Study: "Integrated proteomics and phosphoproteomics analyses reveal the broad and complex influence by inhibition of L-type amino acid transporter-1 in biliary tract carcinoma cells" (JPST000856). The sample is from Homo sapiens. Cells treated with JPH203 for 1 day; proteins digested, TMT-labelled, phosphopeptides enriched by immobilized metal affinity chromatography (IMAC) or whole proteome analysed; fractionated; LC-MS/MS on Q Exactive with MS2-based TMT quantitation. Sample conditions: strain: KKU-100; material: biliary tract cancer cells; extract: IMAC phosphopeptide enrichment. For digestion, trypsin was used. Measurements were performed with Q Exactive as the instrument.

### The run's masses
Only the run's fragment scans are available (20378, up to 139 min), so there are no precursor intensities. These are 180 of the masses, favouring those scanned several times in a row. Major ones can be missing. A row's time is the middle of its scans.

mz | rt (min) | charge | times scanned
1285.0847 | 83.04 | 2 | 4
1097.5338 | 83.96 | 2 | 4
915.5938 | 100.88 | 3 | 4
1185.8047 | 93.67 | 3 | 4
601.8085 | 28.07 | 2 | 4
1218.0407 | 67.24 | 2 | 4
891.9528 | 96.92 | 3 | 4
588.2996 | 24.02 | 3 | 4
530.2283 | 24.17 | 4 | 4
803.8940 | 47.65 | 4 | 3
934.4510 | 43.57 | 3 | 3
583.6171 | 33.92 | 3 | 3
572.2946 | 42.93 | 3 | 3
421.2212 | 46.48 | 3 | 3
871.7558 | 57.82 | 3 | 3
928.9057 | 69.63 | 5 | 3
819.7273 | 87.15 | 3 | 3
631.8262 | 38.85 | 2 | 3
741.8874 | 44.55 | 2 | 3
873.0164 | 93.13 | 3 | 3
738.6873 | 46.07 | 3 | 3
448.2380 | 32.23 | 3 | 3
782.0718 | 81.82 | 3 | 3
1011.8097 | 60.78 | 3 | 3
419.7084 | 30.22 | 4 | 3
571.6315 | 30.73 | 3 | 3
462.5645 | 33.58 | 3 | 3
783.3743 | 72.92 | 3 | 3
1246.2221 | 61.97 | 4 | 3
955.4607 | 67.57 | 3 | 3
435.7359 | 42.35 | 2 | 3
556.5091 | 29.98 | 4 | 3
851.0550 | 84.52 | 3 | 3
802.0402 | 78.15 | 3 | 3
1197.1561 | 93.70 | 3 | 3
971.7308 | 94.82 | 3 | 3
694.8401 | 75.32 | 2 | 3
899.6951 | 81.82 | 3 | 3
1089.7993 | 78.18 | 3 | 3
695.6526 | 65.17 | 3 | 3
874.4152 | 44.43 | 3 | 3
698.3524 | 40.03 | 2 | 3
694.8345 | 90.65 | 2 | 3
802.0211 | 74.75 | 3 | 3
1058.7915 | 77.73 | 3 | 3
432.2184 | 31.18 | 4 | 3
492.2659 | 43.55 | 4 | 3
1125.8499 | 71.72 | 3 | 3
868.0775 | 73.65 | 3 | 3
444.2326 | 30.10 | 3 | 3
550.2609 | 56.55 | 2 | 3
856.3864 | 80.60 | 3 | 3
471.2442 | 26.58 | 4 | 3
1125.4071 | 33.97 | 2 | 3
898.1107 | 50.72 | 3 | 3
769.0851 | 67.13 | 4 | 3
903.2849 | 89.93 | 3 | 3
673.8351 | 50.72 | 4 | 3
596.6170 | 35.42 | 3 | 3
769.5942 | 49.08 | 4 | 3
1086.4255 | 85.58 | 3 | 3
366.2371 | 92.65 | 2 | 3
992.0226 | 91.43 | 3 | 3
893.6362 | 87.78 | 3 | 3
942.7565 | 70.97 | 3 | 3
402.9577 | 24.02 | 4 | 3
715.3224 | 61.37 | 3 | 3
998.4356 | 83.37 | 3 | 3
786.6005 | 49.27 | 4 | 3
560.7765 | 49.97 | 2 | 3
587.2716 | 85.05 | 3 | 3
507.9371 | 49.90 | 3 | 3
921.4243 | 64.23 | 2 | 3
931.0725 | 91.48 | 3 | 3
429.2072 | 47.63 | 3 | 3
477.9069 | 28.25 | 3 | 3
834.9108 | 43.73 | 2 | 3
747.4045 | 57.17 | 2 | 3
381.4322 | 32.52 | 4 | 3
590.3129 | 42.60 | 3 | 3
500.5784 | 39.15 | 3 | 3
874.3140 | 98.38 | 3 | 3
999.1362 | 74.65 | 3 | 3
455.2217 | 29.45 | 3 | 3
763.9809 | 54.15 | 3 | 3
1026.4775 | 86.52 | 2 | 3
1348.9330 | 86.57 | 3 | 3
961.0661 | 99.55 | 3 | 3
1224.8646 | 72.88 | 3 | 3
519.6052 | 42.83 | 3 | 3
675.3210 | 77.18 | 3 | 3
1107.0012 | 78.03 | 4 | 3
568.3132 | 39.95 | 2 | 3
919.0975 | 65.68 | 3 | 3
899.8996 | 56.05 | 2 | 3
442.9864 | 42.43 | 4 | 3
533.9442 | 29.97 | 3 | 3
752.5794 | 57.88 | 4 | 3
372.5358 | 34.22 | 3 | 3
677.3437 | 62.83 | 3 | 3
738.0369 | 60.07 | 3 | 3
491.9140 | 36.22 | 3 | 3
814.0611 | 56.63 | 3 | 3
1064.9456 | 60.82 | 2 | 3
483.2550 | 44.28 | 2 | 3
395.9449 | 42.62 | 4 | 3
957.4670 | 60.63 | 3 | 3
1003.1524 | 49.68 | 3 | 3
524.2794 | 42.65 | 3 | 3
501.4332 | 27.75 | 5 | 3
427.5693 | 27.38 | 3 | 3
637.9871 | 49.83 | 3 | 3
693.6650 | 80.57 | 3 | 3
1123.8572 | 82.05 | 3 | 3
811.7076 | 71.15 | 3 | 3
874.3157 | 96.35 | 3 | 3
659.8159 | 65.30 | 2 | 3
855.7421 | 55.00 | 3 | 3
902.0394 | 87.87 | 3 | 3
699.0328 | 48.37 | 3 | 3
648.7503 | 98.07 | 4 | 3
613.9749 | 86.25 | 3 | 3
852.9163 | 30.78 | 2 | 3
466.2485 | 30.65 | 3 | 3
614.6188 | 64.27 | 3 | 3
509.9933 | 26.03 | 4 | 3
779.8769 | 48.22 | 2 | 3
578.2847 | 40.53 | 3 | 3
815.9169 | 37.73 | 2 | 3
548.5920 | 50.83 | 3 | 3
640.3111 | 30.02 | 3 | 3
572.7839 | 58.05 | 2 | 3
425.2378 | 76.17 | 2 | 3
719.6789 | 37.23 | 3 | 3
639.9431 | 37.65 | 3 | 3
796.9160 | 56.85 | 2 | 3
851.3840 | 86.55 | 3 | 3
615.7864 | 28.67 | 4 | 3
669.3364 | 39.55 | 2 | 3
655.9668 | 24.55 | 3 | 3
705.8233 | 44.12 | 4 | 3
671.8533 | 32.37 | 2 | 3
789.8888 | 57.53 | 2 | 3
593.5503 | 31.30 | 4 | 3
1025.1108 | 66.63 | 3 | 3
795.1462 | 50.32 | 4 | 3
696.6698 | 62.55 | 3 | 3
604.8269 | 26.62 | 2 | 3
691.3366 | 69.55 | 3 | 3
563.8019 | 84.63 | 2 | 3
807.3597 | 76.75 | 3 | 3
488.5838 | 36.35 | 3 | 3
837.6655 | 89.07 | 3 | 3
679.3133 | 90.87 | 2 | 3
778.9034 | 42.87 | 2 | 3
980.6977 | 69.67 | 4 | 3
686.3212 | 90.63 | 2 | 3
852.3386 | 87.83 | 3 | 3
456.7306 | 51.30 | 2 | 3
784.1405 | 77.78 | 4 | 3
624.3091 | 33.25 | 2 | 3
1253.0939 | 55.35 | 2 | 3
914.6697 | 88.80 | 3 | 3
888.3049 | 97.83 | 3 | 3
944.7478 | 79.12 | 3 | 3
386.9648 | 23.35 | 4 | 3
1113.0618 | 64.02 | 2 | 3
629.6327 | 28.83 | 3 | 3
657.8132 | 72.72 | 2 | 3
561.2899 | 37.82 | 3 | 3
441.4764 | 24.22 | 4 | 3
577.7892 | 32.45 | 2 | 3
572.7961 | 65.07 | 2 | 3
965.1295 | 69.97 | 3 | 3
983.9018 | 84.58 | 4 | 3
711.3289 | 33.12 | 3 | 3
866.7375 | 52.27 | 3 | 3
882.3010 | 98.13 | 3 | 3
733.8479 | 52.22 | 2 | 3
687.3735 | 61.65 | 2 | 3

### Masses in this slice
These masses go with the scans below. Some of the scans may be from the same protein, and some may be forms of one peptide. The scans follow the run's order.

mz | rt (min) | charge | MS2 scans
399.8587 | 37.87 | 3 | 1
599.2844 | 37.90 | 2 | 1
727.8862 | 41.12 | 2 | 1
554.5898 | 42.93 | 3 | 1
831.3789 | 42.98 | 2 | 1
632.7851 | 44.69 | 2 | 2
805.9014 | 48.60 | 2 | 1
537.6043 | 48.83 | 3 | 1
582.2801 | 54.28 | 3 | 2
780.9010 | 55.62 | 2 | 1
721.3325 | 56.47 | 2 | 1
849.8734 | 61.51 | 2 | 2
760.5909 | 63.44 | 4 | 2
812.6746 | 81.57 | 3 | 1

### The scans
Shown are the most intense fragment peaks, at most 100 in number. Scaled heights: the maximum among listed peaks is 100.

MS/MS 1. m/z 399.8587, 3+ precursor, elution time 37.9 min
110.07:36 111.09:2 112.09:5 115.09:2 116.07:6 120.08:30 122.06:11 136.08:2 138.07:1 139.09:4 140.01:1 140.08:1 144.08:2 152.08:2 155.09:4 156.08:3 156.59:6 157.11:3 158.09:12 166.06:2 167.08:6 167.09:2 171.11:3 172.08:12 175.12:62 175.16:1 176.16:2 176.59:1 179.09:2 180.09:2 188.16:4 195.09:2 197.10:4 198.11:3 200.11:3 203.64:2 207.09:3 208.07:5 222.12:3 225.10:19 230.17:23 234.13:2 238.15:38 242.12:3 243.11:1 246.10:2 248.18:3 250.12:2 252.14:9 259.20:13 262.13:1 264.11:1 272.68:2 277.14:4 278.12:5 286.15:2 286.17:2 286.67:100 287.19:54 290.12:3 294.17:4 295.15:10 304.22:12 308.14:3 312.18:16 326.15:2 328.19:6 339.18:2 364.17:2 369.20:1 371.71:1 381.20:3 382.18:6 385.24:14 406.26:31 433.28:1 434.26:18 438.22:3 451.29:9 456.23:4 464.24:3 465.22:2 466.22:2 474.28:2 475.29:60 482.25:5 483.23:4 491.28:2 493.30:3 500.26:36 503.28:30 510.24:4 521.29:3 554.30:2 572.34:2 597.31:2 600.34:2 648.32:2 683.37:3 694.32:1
Peak annotations:
m/z 110.07: H immonium
m/z 112.09: R-NH3 immonium
m/z 120.08: F immonium
m/z 156.59: y2++
m/z 157.11: y1-H2O
m/z 158.09: y1-NH3
m/z 175.12: y1
m/z 230.17: intact tag
m/z 259.20: a1
m/z 287.19: b1
m/z 294.17: y2-H2O
m/z 295.15: y2-NH3
m/z 312.18: y2
m/z 503.28: b3-H3PO4
m/z 597.31: y5
Peptide call: [TMT6plex]-GS[Phospho]FGEVHR 75%; [TMT6plex]-GFS[Phospho]GEVHR 10%; anything else 15%
Two adjacent residues could be the other way round.
From: Mitogen-activated protein kinase kinase kinase 14 (MAP3K14, Q99558), if the peptide is right

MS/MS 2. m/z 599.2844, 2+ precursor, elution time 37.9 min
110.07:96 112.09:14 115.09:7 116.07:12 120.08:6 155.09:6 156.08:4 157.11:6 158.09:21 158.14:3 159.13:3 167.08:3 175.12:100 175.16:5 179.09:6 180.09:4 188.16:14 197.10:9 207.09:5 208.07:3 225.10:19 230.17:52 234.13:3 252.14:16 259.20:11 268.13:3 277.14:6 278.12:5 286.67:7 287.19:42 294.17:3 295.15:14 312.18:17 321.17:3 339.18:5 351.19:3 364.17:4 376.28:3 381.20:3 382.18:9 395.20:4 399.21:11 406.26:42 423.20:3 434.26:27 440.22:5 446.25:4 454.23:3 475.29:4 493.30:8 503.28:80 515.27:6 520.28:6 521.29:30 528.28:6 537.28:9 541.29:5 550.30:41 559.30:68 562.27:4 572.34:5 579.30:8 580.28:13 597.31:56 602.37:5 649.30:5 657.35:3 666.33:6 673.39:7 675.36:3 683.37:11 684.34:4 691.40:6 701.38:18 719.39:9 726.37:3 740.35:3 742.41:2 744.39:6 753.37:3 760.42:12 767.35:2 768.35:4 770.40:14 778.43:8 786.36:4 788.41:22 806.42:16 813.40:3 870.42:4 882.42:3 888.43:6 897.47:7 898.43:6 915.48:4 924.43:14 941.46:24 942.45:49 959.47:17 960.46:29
Peak annotations:
m/z 110.07: H immonium
m/z 112.09: R-NH3 immonium
m/z 120.08: F immonium
m/z 157.11: y1-H2O
m/z 158.09: y1-NH3
m/z 175.12: y1
m/z 230.17: intact tag
m/z 259.20: a1
m/z 287.19: b1
m/z 294.17: y2-H2O
m/z 295.15: y2-NH3
m/z 312.18: y2
m/z 423.20: int GEVH
m/z 503.28: b3-H3PO4
m/z 550.30: p-H3PO4++
m/z 579.30: y5-H2O
m/z 580.28: y5-NH3
m/z 597.31: y5
m/z 726.37: y6-H2O
m/z 788.41: b6-H3PO4
m/z 813.40: y7-H3PO4
Peptide call: [TMT6plex]-GS[Phospho]FGEVHR 90%; [TMT6plex]-GFS[Phospho]GEVHR 10%
Two adjacent residues could be the other way round.
From: Mitogen-activated protein kinase kinase kinase 14 (MAP3K14, Q99558)

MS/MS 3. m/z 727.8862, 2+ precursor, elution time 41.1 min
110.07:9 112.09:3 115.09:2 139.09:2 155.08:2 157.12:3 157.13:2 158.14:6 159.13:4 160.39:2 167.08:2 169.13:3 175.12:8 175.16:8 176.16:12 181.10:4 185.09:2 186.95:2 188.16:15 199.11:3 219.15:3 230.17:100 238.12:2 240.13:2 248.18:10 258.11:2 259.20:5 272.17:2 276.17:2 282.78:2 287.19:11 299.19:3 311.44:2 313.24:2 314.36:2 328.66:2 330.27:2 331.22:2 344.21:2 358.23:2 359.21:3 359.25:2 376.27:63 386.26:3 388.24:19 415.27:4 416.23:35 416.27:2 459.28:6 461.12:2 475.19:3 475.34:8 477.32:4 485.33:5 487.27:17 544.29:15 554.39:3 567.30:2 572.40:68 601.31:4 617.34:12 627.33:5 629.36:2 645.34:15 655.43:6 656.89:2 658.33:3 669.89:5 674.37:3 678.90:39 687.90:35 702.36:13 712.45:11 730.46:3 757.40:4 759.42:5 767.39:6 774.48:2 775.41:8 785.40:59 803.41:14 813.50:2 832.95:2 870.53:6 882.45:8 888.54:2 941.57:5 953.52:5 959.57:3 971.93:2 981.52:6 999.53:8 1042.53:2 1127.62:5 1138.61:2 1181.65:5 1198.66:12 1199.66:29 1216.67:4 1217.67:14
Peak annotations:
m/z 230.17: intact tag
m/z 258.11: int EAG
m/z 259.20: a1
m/z 287.19: b1
m/z 359.25: y1-NH3
m/z 376.27: y1
m/z 388.24: a2
m/z 416.23: b2
m/z 459.28: a3
m/z 475.34: y2
m/z 487.27: b3
m/z 544.29: b4
m/z 554.39: y3-H2O
m/z 572.40: y3
m/z 617.34: a5
m/z 627.33: b5-H2O
m/z 645.34: b5
m/z 655.43: y4-H3PO4
m/z 674.37: a6
m/z 678.90: p-H3PO4++
m/z 702.36: b6
m/z 712.45: y5-H3PO4
m/z 785.40: b7-H3PO4
m/z 813.50: y6-H3PO4
m/z 870.53: y7-H3PO4
m/z 882.45: b8-H3PO4
m/z 941.57: y8-H3PO4
m/z 981.52: b9-H3PO4
Peptide call: [TMT6plex]-GEAGTGT[Phospho]PVK[TMT6plex] 99%
From: 5-oxoprolinase (OPLAH, O14841)

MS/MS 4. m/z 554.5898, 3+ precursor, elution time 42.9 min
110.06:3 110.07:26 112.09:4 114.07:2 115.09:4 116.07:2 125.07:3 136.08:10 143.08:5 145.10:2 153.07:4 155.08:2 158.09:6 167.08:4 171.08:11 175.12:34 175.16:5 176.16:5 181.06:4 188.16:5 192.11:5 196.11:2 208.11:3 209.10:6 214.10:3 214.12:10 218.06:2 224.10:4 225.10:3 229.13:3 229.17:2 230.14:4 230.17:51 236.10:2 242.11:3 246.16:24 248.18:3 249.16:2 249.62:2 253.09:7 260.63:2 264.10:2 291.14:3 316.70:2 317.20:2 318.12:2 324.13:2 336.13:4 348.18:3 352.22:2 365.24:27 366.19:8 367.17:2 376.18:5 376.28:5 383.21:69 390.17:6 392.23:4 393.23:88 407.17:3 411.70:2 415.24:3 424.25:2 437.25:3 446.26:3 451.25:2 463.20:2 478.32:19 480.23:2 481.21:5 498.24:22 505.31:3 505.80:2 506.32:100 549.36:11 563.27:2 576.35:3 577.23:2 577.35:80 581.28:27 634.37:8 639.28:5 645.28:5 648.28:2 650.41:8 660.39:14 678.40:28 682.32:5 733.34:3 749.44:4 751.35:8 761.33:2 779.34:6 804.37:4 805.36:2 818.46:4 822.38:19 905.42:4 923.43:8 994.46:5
Peak annotations:
m/z 110.07: H immonium
m/z 112.09: R-NH3 immonium
m/z 136.08: Y immonium
m/z 158.09: y1-NH3
m/z 175.12: y1
m/z 192.11: y3++
m/z 209.10: int HA
m/z 225.10: int DH-CO
m/z 229.13: y2-NH3
m/z 230.17: intact tag
m/z 246.16: y2
m/z 249.62: y4++
m/z 253.09: int DH
m/z 324.13: int DHA
m/z 365.24: a1
m/z 366.19: y3-NH3
m/z 383.21: y3
m/z 393.23: b1
m/z 478.32: a2
m/z 480.23: y4-H2O
m/z 481.21: y4-NH3
m/z 498.24: y4
m/z 506.32: b2
m/z 549.36: a3
m/z 577.35: b3
m/z 581.28: y5-CH4SO
m/z 645.28: y5
m/z 650.41: a4
m/z 660.39: b4-H2O
m/z 678.40: b4
m/z 682.32: y6-CH4SO
m/z 749.44: b5
m/z 818.46: b6-H3PO4
Peptide call: [TMT6plex]-YLATAS[Phospho]TM[Oxidation]DHAR 85%; [TMT6plex]-YLATAST[Phospho]M[Oxidation]DHAR 10%
Same sequence; the site is what is uncertain.
From: Myelin basic protein (MBP, P02686)

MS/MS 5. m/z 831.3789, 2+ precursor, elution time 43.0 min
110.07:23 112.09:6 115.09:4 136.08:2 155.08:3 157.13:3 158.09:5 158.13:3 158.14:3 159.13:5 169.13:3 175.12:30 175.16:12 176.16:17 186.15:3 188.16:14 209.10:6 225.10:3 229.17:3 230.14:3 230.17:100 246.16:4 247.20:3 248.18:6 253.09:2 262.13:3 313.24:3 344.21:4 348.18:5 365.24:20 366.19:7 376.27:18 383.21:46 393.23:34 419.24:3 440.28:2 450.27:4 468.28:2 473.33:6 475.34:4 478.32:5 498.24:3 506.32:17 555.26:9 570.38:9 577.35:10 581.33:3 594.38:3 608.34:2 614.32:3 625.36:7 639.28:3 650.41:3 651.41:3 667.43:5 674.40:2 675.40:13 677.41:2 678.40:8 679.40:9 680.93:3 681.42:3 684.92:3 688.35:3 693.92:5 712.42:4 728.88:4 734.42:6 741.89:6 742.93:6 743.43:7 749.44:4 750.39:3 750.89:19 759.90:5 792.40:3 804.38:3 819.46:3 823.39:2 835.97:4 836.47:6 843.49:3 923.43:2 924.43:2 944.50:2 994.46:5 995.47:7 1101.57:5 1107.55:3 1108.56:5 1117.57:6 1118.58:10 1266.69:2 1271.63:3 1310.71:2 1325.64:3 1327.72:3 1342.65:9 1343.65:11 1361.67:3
The same neutral mass as scan 4, at another charge and at about the same time. A modification may sit on another residue here, which would move the fragments between the two sites. The peaks in common include that scan's b2, b3, b4, b5, y1, y2, y3 and y4.
Peak annotations:
m/z 110.07: H immonium
m/z 112.09: R-NH3 immonium
m/z 136.08: Y immonium
m/z 158.09: y1-NH3
m/z 175.12: y1
m/z 230.17: intact tag
m/z 246.16: y2
m/z 365.24: a1
m/z 366.19: y3-NH3
m/z 383.21: y3
m/z 393.23: b1
m/z 478.32: a2
m/z 498.24: y4
m/z 506.32: b2
m/z 577.35: b3
m/z 650.41: a4
m/z 678.40: b4
m/z 749.44: b5
m/z 836.47: b6
Peptide call: [TMT6plex]-YLATAST[Phospho]M[Oxidation]DHAR 80%; [TMT6plex]-YLATAS[Phospho]TM[Oxidation]DHAR 20%
Same sequence; the site is what is uncertain.
From: Myelin basic protein (MBP, P02686)

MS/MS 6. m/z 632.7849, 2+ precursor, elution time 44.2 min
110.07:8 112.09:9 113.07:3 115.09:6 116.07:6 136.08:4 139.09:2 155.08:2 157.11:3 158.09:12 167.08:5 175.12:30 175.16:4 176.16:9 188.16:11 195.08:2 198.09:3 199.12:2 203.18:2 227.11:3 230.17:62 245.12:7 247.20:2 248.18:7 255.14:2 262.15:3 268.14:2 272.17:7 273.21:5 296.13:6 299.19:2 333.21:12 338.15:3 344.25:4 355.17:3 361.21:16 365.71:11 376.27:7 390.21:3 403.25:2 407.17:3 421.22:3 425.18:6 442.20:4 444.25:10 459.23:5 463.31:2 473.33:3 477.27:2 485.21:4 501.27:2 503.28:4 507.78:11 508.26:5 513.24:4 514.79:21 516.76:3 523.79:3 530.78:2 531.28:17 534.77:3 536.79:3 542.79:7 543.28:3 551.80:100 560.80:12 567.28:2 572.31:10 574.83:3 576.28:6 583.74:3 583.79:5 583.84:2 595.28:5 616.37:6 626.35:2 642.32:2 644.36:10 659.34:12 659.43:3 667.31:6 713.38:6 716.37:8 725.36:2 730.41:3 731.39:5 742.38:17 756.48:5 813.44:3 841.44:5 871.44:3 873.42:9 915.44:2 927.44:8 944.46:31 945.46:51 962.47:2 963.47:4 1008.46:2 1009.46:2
Peak annotations:
m/z 112.09: R-NH3 immonium
m/z 157.11: y1-H2O
m/z 158.09: y1-NH3
m/z 175.12: y1
m/z 230.17: intact tag
m/z 245.12: y2-NH3
m/z 262.15: y2
m/z 333.21: a1
m/z 361.21: b1
m/z 390.21: y3
m/z 444.25: b2-CH4SO
m/z 459.23: y4-H3PO4
m/z 531.28: b3-CH4SO
m/z 567.28: a3
m/z 572.31: y5-H3PO4
m/z 583.79: p-H3PO4++
m/z 595.28: b3
m/z 644.36: b4-CH4SO
m/z 659.34: y6-H3PO4
Peptide call: [TMT6plex]-MM[Oxidation]SLS[Phospho]QSR 95%
From: Receptor-interacting serine/threonine-protein kinase 2 (RIPK2, O43353)

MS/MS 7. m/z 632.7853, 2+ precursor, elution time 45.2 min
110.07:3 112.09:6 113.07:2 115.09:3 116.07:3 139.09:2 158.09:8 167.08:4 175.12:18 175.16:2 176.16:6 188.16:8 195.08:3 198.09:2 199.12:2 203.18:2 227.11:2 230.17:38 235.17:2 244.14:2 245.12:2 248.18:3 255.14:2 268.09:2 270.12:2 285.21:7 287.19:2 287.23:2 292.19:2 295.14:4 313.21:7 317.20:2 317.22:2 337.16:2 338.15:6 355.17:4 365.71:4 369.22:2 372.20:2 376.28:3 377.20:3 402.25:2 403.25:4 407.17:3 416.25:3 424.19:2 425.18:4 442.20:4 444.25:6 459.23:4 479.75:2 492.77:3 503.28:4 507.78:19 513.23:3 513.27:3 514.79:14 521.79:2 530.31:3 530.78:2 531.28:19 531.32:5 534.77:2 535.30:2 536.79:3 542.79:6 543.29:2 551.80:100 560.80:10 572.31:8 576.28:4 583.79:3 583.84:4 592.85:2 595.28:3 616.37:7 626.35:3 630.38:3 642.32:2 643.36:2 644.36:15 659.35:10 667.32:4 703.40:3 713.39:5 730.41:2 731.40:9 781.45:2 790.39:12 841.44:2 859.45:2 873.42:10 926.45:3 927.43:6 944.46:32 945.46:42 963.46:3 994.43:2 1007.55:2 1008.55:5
Peak annotations:
m/z 112.09: R-NH3 immonium
m/z 158.09: y1-NH3
m/z 175.12: y1
m/z 230.17: intact tag
m/z 244.14: y2-H3PO4
m/z 372.20: y3-H3PO4
m/z 377.20: b1
m/z 444.25: b2-CH4SO
m/z 459.23: y4-H3PO4
m/z 531.28: b3-CH4SO
m/z 572.31: y5-H3PO4
m/z 583.79: p-H3PO4++
m/z 595.28: b3
m/z 644.36: b4-CH4SO
m/z 659.35: y6-H3PO4
m/z 731.40: b5-CH4SO
m/z 790.39: y7-H3PO4
m/z 859.45: b6-CH4SO
Peptide call: [TMT6plex]-M[Oxidation]MSLSQS[Phospho]R 60%; [TMT6plex]-M[Oxidation]MSLS[Phospho]QSR 30%
Same sequence; the site is what is uncertain.
From: Receptor-interacting serine/threonine-protein kinase 2 (RIPK2, O43353)

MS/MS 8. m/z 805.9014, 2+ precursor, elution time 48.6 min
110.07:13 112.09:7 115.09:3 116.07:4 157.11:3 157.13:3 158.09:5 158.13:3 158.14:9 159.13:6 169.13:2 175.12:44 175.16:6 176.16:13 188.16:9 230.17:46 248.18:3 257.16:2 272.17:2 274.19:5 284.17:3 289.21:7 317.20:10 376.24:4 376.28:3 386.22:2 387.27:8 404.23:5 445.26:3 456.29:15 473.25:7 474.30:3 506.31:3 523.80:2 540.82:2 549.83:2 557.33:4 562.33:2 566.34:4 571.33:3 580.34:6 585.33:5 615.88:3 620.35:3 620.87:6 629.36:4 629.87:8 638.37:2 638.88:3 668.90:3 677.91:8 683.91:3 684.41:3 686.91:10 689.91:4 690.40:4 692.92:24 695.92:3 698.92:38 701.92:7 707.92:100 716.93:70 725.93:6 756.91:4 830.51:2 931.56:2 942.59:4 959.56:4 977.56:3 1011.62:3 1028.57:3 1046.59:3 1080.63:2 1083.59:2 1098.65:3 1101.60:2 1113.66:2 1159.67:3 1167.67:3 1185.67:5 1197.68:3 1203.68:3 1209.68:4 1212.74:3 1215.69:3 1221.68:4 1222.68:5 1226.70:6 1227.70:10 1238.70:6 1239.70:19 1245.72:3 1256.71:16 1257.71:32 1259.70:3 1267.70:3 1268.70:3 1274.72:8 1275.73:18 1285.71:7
Peak annotations:
m/z 112.09: R-NH3 immonium
m/z 157.11: y1-H2O
m/z 158.09: y1-NH3
m/z 175.12: y1
m/z 230.17: intact tag
m/z 257.16: y2-NH3
m/z 274.19: y2
m/z 289.21: a1
m/z 317.20: b1
m/z 376.24: a2
m/z 386.22: b2-H2O
m/z 387.27: y3
m/z 404.23: b2
m/z 456.29: y4-H3PO4
m/z 473.25: b3-H3PO4
m/z 585.33: y5-H3PO4
m/z 756.91: p-H3PO4++
m/z 830.51: b4-H3PO4
m/z 942.59: y6-H3PO4
m/z 959.56: b5-H3PO4
Peptide call: [TMT6plex]-SSS[Phospho]K[TMT6plex]ES[Phospho]LVR 95%
From: Golgin subfamily A member 4 (GOLGA4, Q13439)

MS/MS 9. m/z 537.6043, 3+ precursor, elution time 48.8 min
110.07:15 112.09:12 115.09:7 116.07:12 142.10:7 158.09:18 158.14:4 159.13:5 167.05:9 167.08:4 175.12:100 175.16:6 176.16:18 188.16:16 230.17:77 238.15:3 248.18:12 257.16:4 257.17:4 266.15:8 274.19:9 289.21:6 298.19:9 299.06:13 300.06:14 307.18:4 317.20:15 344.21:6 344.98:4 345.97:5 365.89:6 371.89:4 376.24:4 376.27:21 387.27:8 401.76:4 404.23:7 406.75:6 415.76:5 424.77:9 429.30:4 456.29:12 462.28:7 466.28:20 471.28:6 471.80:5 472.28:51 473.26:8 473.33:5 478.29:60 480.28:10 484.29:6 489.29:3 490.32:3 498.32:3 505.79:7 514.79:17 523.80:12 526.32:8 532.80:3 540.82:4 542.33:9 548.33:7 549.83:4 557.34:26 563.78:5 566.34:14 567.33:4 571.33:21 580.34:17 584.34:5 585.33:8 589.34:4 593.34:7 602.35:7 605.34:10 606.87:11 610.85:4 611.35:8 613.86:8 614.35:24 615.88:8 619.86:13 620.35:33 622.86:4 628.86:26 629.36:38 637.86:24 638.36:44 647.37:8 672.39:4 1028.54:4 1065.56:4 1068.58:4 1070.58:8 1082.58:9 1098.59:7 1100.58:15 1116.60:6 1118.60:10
Same neutral mass as scan 8, at another charge and at about the same time. Shared peaks include that scan's b1, b2, y1, y2 and y3.
Peak annotations:
m/z 112.09: R-NH3 immonium
m/z 158.09: y1-NH3
m/z 175.12: y1
m/z 230.17: intact tag
m/z 257.16: y2-NH3
m/z 274.19: y2
m/z 289.21: a1
m/z 317.20: b1
m/z 376.24: a2
m/z 387.27: y3
m/z 404.23: b2
m/z 415.76: b4-H3PO4++
m/z 456.29: y4-H3PO4
m/z 471.80: y6-H3PO4++
m/z 473.26: b3-H3PO4
m/z 480.28: b5-H3PO4++
m/z 563.78: b6-H3PO4++
m/z 585.33: y5-H3PO4
Peptide call: [TMT6plex]-SSS[Phospho]K[TMT6plex]ES[Phospho]LVR 95%
From: Golgin subfamily A member 4 (GOLGA4, Q13439)

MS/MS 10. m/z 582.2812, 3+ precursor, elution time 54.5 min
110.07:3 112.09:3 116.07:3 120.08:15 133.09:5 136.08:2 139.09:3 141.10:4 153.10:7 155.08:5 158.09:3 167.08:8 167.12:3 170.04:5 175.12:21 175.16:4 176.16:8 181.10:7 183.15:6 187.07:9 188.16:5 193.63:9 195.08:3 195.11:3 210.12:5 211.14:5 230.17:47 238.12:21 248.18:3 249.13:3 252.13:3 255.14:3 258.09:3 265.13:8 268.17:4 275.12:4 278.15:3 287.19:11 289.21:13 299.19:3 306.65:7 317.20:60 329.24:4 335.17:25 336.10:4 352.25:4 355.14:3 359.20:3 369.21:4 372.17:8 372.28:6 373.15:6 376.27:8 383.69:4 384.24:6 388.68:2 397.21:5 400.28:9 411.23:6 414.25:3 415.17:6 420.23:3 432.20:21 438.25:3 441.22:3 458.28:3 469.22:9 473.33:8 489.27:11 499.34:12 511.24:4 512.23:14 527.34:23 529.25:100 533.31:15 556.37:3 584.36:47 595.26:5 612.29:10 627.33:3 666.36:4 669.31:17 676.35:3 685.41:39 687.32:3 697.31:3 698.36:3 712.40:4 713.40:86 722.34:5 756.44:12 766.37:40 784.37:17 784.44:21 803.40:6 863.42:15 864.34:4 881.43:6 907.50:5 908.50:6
Peak annotations:
m/z 112.09: R-NH3 immonium
m/z 155.08: int PG
m/z 158.09: y1-NH3
m/z 167.12: int PP-CO
m/z 175.12: y1
m/z 183.15: int PL-CO
m/z 187.07: int GE
m/z 195.11: int PP
m/z 211.14: int PL
m/z 230.17: intact tag
m/z 252.13: int PPG
m/z 258.09: int PC[Carbamidomethyl]
m/z 265.13: y4++
m/z 268.17: int PLG
m/z 289.21: a1
m/z 306.65: y5-H3PO4++
m/z 317.20: b1
m/z 336.10: int PGT[Phospho]
m/z 355.14: int PPC[Carbamidomethyl]
m/z 383.69: y7-H3PO4++
m/z 397.21: int PLGE
m/z 414.25: b2
m/z 415.17: y3-NH3
m/z 432.20: y3
m/z 499.34: a3
m/z 511.24: y4-H2O
m/z 512.23: y4-NH3
m/z 527.34: b3
m/z 529.25: y4
m/z 556.37: a4
m/z 584.36: b4
m/z 612.29: y5-H3PO4
m/z 669.31: y6-H3PO4
m/z 685.41: a5
m/z 713.40: b5
m/z 756.44: a6
m/z 766.37: y7-H3PO4
m/z 784.44: b6
m/z 863.42: y8-H3PO4
m/z 864.34: y7
Peptide call: [TMT6plex]-SPLGEAPPGT[Phospho]PPC[Carbamidomethyl]R 99%
From: Zinc finger protein 428 (ZNF428, Q96B54)

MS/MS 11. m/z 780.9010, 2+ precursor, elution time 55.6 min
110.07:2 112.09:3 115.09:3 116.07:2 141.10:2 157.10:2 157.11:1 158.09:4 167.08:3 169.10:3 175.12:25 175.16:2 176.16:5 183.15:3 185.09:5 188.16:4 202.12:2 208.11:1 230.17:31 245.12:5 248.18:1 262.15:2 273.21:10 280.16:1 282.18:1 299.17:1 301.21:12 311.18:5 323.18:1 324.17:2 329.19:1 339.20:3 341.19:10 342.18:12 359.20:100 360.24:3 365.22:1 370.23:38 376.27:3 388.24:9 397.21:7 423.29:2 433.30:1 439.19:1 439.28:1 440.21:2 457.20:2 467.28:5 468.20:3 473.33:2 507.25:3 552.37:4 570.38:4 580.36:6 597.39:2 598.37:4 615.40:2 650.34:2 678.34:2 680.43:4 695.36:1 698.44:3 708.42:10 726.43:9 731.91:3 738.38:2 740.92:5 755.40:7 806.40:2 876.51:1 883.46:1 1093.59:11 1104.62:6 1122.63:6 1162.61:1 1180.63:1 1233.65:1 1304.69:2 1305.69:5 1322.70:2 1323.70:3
Peak annotations:
m/z 112.09: R-NH3 immonium
m/z 141.10: int PA-CO
m/z 157.10: int PS-CO
m/z 157.11: y1-H2O
m/z 158.09: y1-NH3
m/z 167.08: int PS-H2O
m/z 169.10: int PA
m/z 175.12: y1
m/z 185.09: int PS
m/z 230.17: intact tag
m/z 245.12: y2-NH3
m/z 262.15: y2
m/z 273.21: a1
m/z 282.18: int PAL
m/z 301.21: b1
m/z 339.20: int PIQ
m/z 341.19: y3-H2O
m/z 342.18: y3-NH3
m/z 359.20: y3
m/z 370.23: b2-H3PO4
m/z 397.21: int PALD
m/z 440.21: a2
m/z 457.20: y4-NH3
m/z 467.28: b3-H3PO4
m/z 468.20: b2
m/z 580.36: b4-H3PO4
m/z 650.34: a4
m/z 678.34: b4
m/z 708.42: b5-H3PO4
m/z 731.91: p-H3PO4++
m/z 738.38: y7-NH3
m/z 755.40: y7
m/z 806.40: b5
m/z 876.51: b7-H3PO4
m/z 883.46: y8
m/z 1093.59: y10
m/z 1104.62: b9-H3PO4
m/z 1162.61: y11-H3PO4
Peptide call: [TMT6plex]-AS[Phospho]PIQPALDPSR 99%
From: Sphingosine 1-phosphate receptor 3 (S1PR3, Q99500)

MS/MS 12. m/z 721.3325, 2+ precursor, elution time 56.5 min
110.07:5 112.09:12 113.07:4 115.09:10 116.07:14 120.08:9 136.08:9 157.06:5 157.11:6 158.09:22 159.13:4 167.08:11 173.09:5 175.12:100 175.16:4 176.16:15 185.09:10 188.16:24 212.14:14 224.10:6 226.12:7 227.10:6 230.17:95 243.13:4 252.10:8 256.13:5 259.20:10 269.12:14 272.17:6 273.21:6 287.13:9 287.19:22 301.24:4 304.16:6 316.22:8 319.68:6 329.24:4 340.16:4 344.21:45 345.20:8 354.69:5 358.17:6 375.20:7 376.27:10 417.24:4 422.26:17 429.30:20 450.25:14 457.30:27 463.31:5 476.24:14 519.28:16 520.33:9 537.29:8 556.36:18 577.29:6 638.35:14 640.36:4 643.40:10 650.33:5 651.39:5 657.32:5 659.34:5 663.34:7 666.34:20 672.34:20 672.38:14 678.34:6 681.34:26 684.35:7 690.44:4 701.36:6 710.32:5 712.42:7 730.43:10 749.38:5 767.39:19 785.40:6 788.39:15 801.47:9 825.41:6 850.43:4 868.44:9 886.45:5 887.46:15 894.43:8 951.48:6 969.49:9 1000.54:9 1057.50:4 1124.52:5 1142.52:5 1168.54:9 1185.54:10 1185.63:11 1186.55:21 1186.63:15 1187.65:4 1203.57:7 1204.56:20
Peak annotations:
m/z 112.09: R-NH3 immonium
m/z 120.08: F immonium
m/z 136.08: Y immonium
m/z 157.11: y1-H2O
m/z 158.09: y1-NH3
m/z 175.12: y1
m/z 230.17: intact tag
m/z 259.20: a1
m/z 287.13: y2-NH3
m/z 287.19: b1
m/z 304.16: y2
m/z 358.17: y3-NH3
m/z 375.20: y3
m/z 422.26: a2
m/z 450.25: b2
m/z 476.24: y4
m/z 519.28: b3-H3PO4
m/z 577.29: y5
m/z 666.34: b4-H3PO4
m/z 672.34: p-H3PO4++
m/z 678.34: y6
m/z 767.39: b5-H3PO4
m/z 825.41: y7
m/z 868.44: b6-H3PO4
m/z 894.43: y8-H3PO4
m/z 969.49: b7-H3PO4
m/z 1057.50: y9-H3PO4
Peptide call: [TMT6plex]-GYS[Phospho]FTTTAER 85%; [TMT6plex]-GYSFT[Phospho]TTAER 5%
Same sequence; the site is what is uncertain.
From: Actin, cytoplasmic 2 (ACTG1, P63261) (or a close relative)

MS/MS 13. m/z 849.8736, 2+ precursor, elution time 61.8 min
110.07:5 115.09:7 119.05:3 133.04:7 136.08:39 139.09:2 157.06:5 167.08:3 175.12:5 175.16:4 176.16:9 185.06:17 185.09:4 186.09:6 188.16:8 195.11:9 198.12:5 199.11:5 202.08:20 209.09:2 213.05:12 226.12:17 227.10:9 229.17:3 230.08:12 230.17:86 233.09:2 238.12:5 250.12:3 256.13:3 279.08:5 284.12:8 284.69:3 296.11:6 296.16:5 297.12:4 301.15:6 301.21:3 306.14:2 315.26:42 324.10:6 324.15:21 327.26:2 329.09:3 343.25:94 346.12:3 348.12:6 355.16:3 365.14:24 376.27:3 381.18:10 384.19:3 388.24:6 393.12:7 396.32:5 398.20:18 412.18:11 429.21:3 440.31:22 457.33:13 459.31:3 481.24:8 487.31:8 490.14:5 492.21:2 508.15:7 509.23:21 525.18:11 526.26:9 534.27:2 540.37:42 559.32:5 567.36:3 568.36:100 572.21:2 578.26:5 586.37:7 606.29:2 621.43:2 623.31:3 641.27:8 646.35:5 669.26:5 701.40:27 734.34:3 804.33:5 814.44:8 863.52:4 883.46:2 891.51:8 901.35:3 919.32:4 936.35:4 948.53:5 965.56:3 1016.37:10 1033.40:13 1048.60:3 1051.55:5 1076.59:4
Peak annotations:
m/z 133.04: C(cam) immonium
m/z 136.08: Y immonium
m/z 186.09: int GQ
m/z 195.11: int PP
m/z 198.12: int PQ-CO
m/z 199.11: int PE-CO
m/z 202.08: y2-H3PO4
m/z 209.09: int PE-H2O
m/z 226.12: int PQ
m/z 227.10: int PE
m/z 230.17: intact tag
m/z 284.12: int PEG
m/z 296.11: int C[Carbamidomethyl]Y-CO
m/z 306.14: int PPE-H2O
m/z 315.26: a1
m/z 324.10: int C[Carbamidomethyl]Y
m/z 324.15: int PPE
m/z 343.25: b1
m/z 346.12: int GQC[Carbamidomethyl]
m/z 365.14: y3-H3PO4
m/z 381.18: int PPEG
m/z 412.18: int PEGQ
m/z 440.31: b2
m/z 509.23: int PPEGQ
m/z 525.18: y4-H3PO4
m/z 540.37: a3
m/z 568.36: b3
m/z 572.21: int PEGQC[Carbamidomethyl]
m/z 606.29: int PQPPEG
m/z 669.26: int PPEGQC[Carbamidomethyl]
m/z 863.52: a6
m/z 891.51: b6
m/z 936.35: y8-H3PO4
m/z 948.53: b7
m/z 1033.40: y9-H3PO4
m/z 1048.60: a8
m/z 1076.59: b8
Peptide call: [TMT6plex]-LPQPPEGQC[Carbamidomethyl]YS[Phospho]N 98%
From: Ubiquitin-conjugating enzyme E2 variant 1 (UBE2V1, Q13404)

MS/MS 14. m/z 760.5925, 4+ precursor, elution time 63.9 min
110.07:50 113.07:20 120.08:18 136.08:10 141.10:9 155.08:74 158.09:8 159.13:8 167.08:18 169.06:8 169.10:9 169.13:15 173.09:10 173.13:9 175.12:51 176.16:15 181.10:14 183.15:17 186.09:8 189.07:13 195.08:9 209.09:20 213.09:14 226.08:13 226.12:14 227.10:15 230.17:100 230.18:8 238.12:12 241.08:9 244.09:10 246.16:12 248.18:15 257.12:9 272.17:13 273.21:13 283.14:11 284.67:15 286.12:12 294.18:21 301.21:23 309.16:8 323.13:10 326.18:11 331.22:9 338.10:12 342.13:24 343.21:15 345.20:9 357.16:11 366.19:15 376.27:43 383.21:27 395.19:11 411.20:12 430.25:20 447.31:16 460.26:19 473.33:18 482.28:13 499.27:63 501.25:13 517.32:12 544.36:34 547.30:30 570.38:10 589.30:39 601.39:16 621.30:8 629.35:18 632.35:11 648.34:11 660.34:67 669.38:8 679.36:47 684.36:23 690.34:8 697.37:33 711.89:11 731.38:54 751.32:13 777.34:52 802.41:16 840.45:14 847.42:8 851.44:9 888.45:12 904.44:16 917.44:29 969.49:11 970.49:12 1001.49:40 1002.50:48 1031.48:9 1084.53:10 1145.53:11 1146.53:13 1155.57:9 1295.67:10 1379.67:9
Peak annotations:
m/z 110.07: H immonium
m/z 120.08: F immonium
m/z 136.08: Y immonium
m/z 158.09: y1-NH3
m/z 175.12: y1
m/z 230.17: intact tag
m/z 244.09: int ADG
m/z 246.16: y2
m/z 326.18: y3-NH3
m/z 331.22: b1
m/z 343.21: y3
m/z 460.26: b2
m/z 501.25: y9++
m/z 547.30: y5
m/z 589.30: b3
m/z 632.35: a4
m/z 660.34: b4
m/z 684.36: y6
m/z 731.38: b5
m/z 802.41: b6
m/z 847.42: y7
m/z 904.44: y8
m/z 917.44: b7
m/z 1001.49: y9
m/z 1002.50: y9 isotope
m/z 1031.48: b9
m/z 1084.53: y10-H3PO4
m/z 1145.53: b11
m/z 1146.53: b11 isotope
Peptide call: [TMT6plex]-TEEAAADGGGGMQNEPLT[Phospho]PGYHGFPAR 99%
From: Isoform 6 of RNA binding protein fox-1 homolog 2 (RBFOX2, O43251-6)

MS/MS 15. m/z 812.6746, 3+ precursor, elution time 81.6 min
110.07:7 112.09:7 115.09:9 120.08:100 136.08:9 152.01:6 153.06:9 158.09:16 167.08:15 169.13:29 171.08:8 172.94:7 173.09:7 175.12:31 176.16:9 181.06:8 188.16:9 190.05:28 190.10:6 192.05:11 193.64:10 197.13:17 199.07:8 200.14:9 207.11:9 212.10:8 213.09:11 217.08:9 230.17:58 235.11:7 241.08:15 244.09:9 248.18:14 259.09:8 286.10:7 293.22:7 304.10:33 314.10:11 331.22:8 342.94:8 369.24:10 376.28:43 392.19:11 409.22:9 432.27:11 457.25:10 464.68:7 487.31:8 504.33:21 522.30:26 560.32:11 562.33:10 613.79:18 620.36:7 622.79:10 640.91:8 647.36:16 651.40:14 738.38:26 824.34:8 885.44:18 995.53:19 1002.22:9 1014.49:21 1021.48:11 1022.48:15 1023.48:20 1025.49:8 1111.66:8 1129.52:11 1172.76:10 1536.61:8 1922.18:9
Peak annotations:
m/z 112.09: R-NH3 immonium
m/z 120.08: F immonium
m/z 158.09: y1-NH3
m/z 175.12: y1
m/z 193.64: b1++
m/z 230.17: intact tag
m/z 392.19: y3-NH3
m/z 409.22: y3
m/z 522.30: y4
m/z 738.38: y6
m/z 885.44: y7
m/z 1014.49: y8
m/z 1129.52: y9
Peptide call: [TMT6plex]-RWSGNES[Phospho]T[Phospho]DEFSELSFR 60%; [TMT6plex]-RWS[Phospho]GNES[Phospho]TDEFSELSFR 20%; [TMT6plex]-RWS[Phospho]GNEST[Phospho]DEFSELSFR 15%
Same sequence; the site is what is uncertain.
From: Leucine-rich repeat and calponin homology domain-containing protein 4 (LRCH4, O75427)

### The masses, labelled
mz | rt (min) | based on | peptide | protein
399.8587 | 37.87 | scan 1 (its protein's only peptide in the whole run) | [TMT6plex]-GS[Phospho]FGEVHR (uncertain) | MAP3K14, if the peptide is right (rests on one peptide)
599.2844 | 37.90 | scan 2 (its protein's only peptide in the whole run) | [TMT6plex]-GS[Phospho]FGEVHR | MAP3K14 (rests on one peptide)
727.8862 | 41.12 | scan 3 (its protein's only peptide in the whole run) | [TMT6plex]-GEAGTGT[Phospho]PVK[TMT6plex] | OPLAH (rests on one peptide)
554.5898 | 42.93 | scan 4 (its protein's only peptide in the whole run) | [TMT6plex]-YLATAS[Phospho]TM[Oxidation]DHAR (site uncertain) | MBP (rests on one peptide)
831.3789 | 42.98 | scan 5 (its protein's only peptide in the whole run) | [TMT6plex]-YLATAST[Phospho]M[Oxidation]DHAR (site uncertain) | MBP (rests on one peptide)
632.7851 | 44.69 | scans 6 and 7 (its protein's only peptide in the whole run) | [TMT6plex]-MM[Oxidation]SLS[Phospho]QSR | RIPK2 (rests on one peptide)
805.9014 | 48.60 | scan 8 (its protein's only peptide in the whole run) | [TMT6plex]-SSS[Phospho]K[TMT6plex]ES[Phospho]LVR | GOLGA4 (rests on one peptide)
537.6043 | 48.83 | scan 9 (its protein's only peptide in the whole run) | [TMT6plex]-SSS[Phospho]K[TMT6plex]ES[Phospho]LVR | GOLGA4 (rests on one peptide)
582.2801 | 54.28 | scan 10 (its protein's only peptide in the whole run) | [TMT6plex]-SPLGEAPPGT[Phospho]PPC[Carbamidomethyl]R | ZNF428 (rests on one peptide)
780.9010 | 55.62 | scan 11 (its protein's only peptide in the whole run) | [TMT6plex]-AS[Phospho]PIQPALDPSR | S1PR3 (rests on one peptide)
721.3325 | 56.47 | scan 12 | [TMT6plex]-GYS[Phospho]FTTTAER (site uncertain) | ACTG1 (or a close relative)
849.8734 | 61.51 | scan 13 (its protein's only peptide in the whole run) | [TMT6plex]-LPQPPEGQC[Carbamidomethyl]YS[Phospho]N | UBE2V1 (rests on one peptide)
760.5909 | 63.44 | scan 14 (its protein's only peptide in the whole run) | [TMT6plex]-TEEAAADGGGGMQNEPLT[Phospho]PGYHGFPAR | RBFOX2 (rests on one peptide)
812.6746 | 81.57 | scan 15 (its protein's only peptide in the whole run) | [TMT6plex]-RWSGNES[Phospho]T[Phospho]DEFSELSFR (site uncertain) | LRCH4 (rests on one peptide)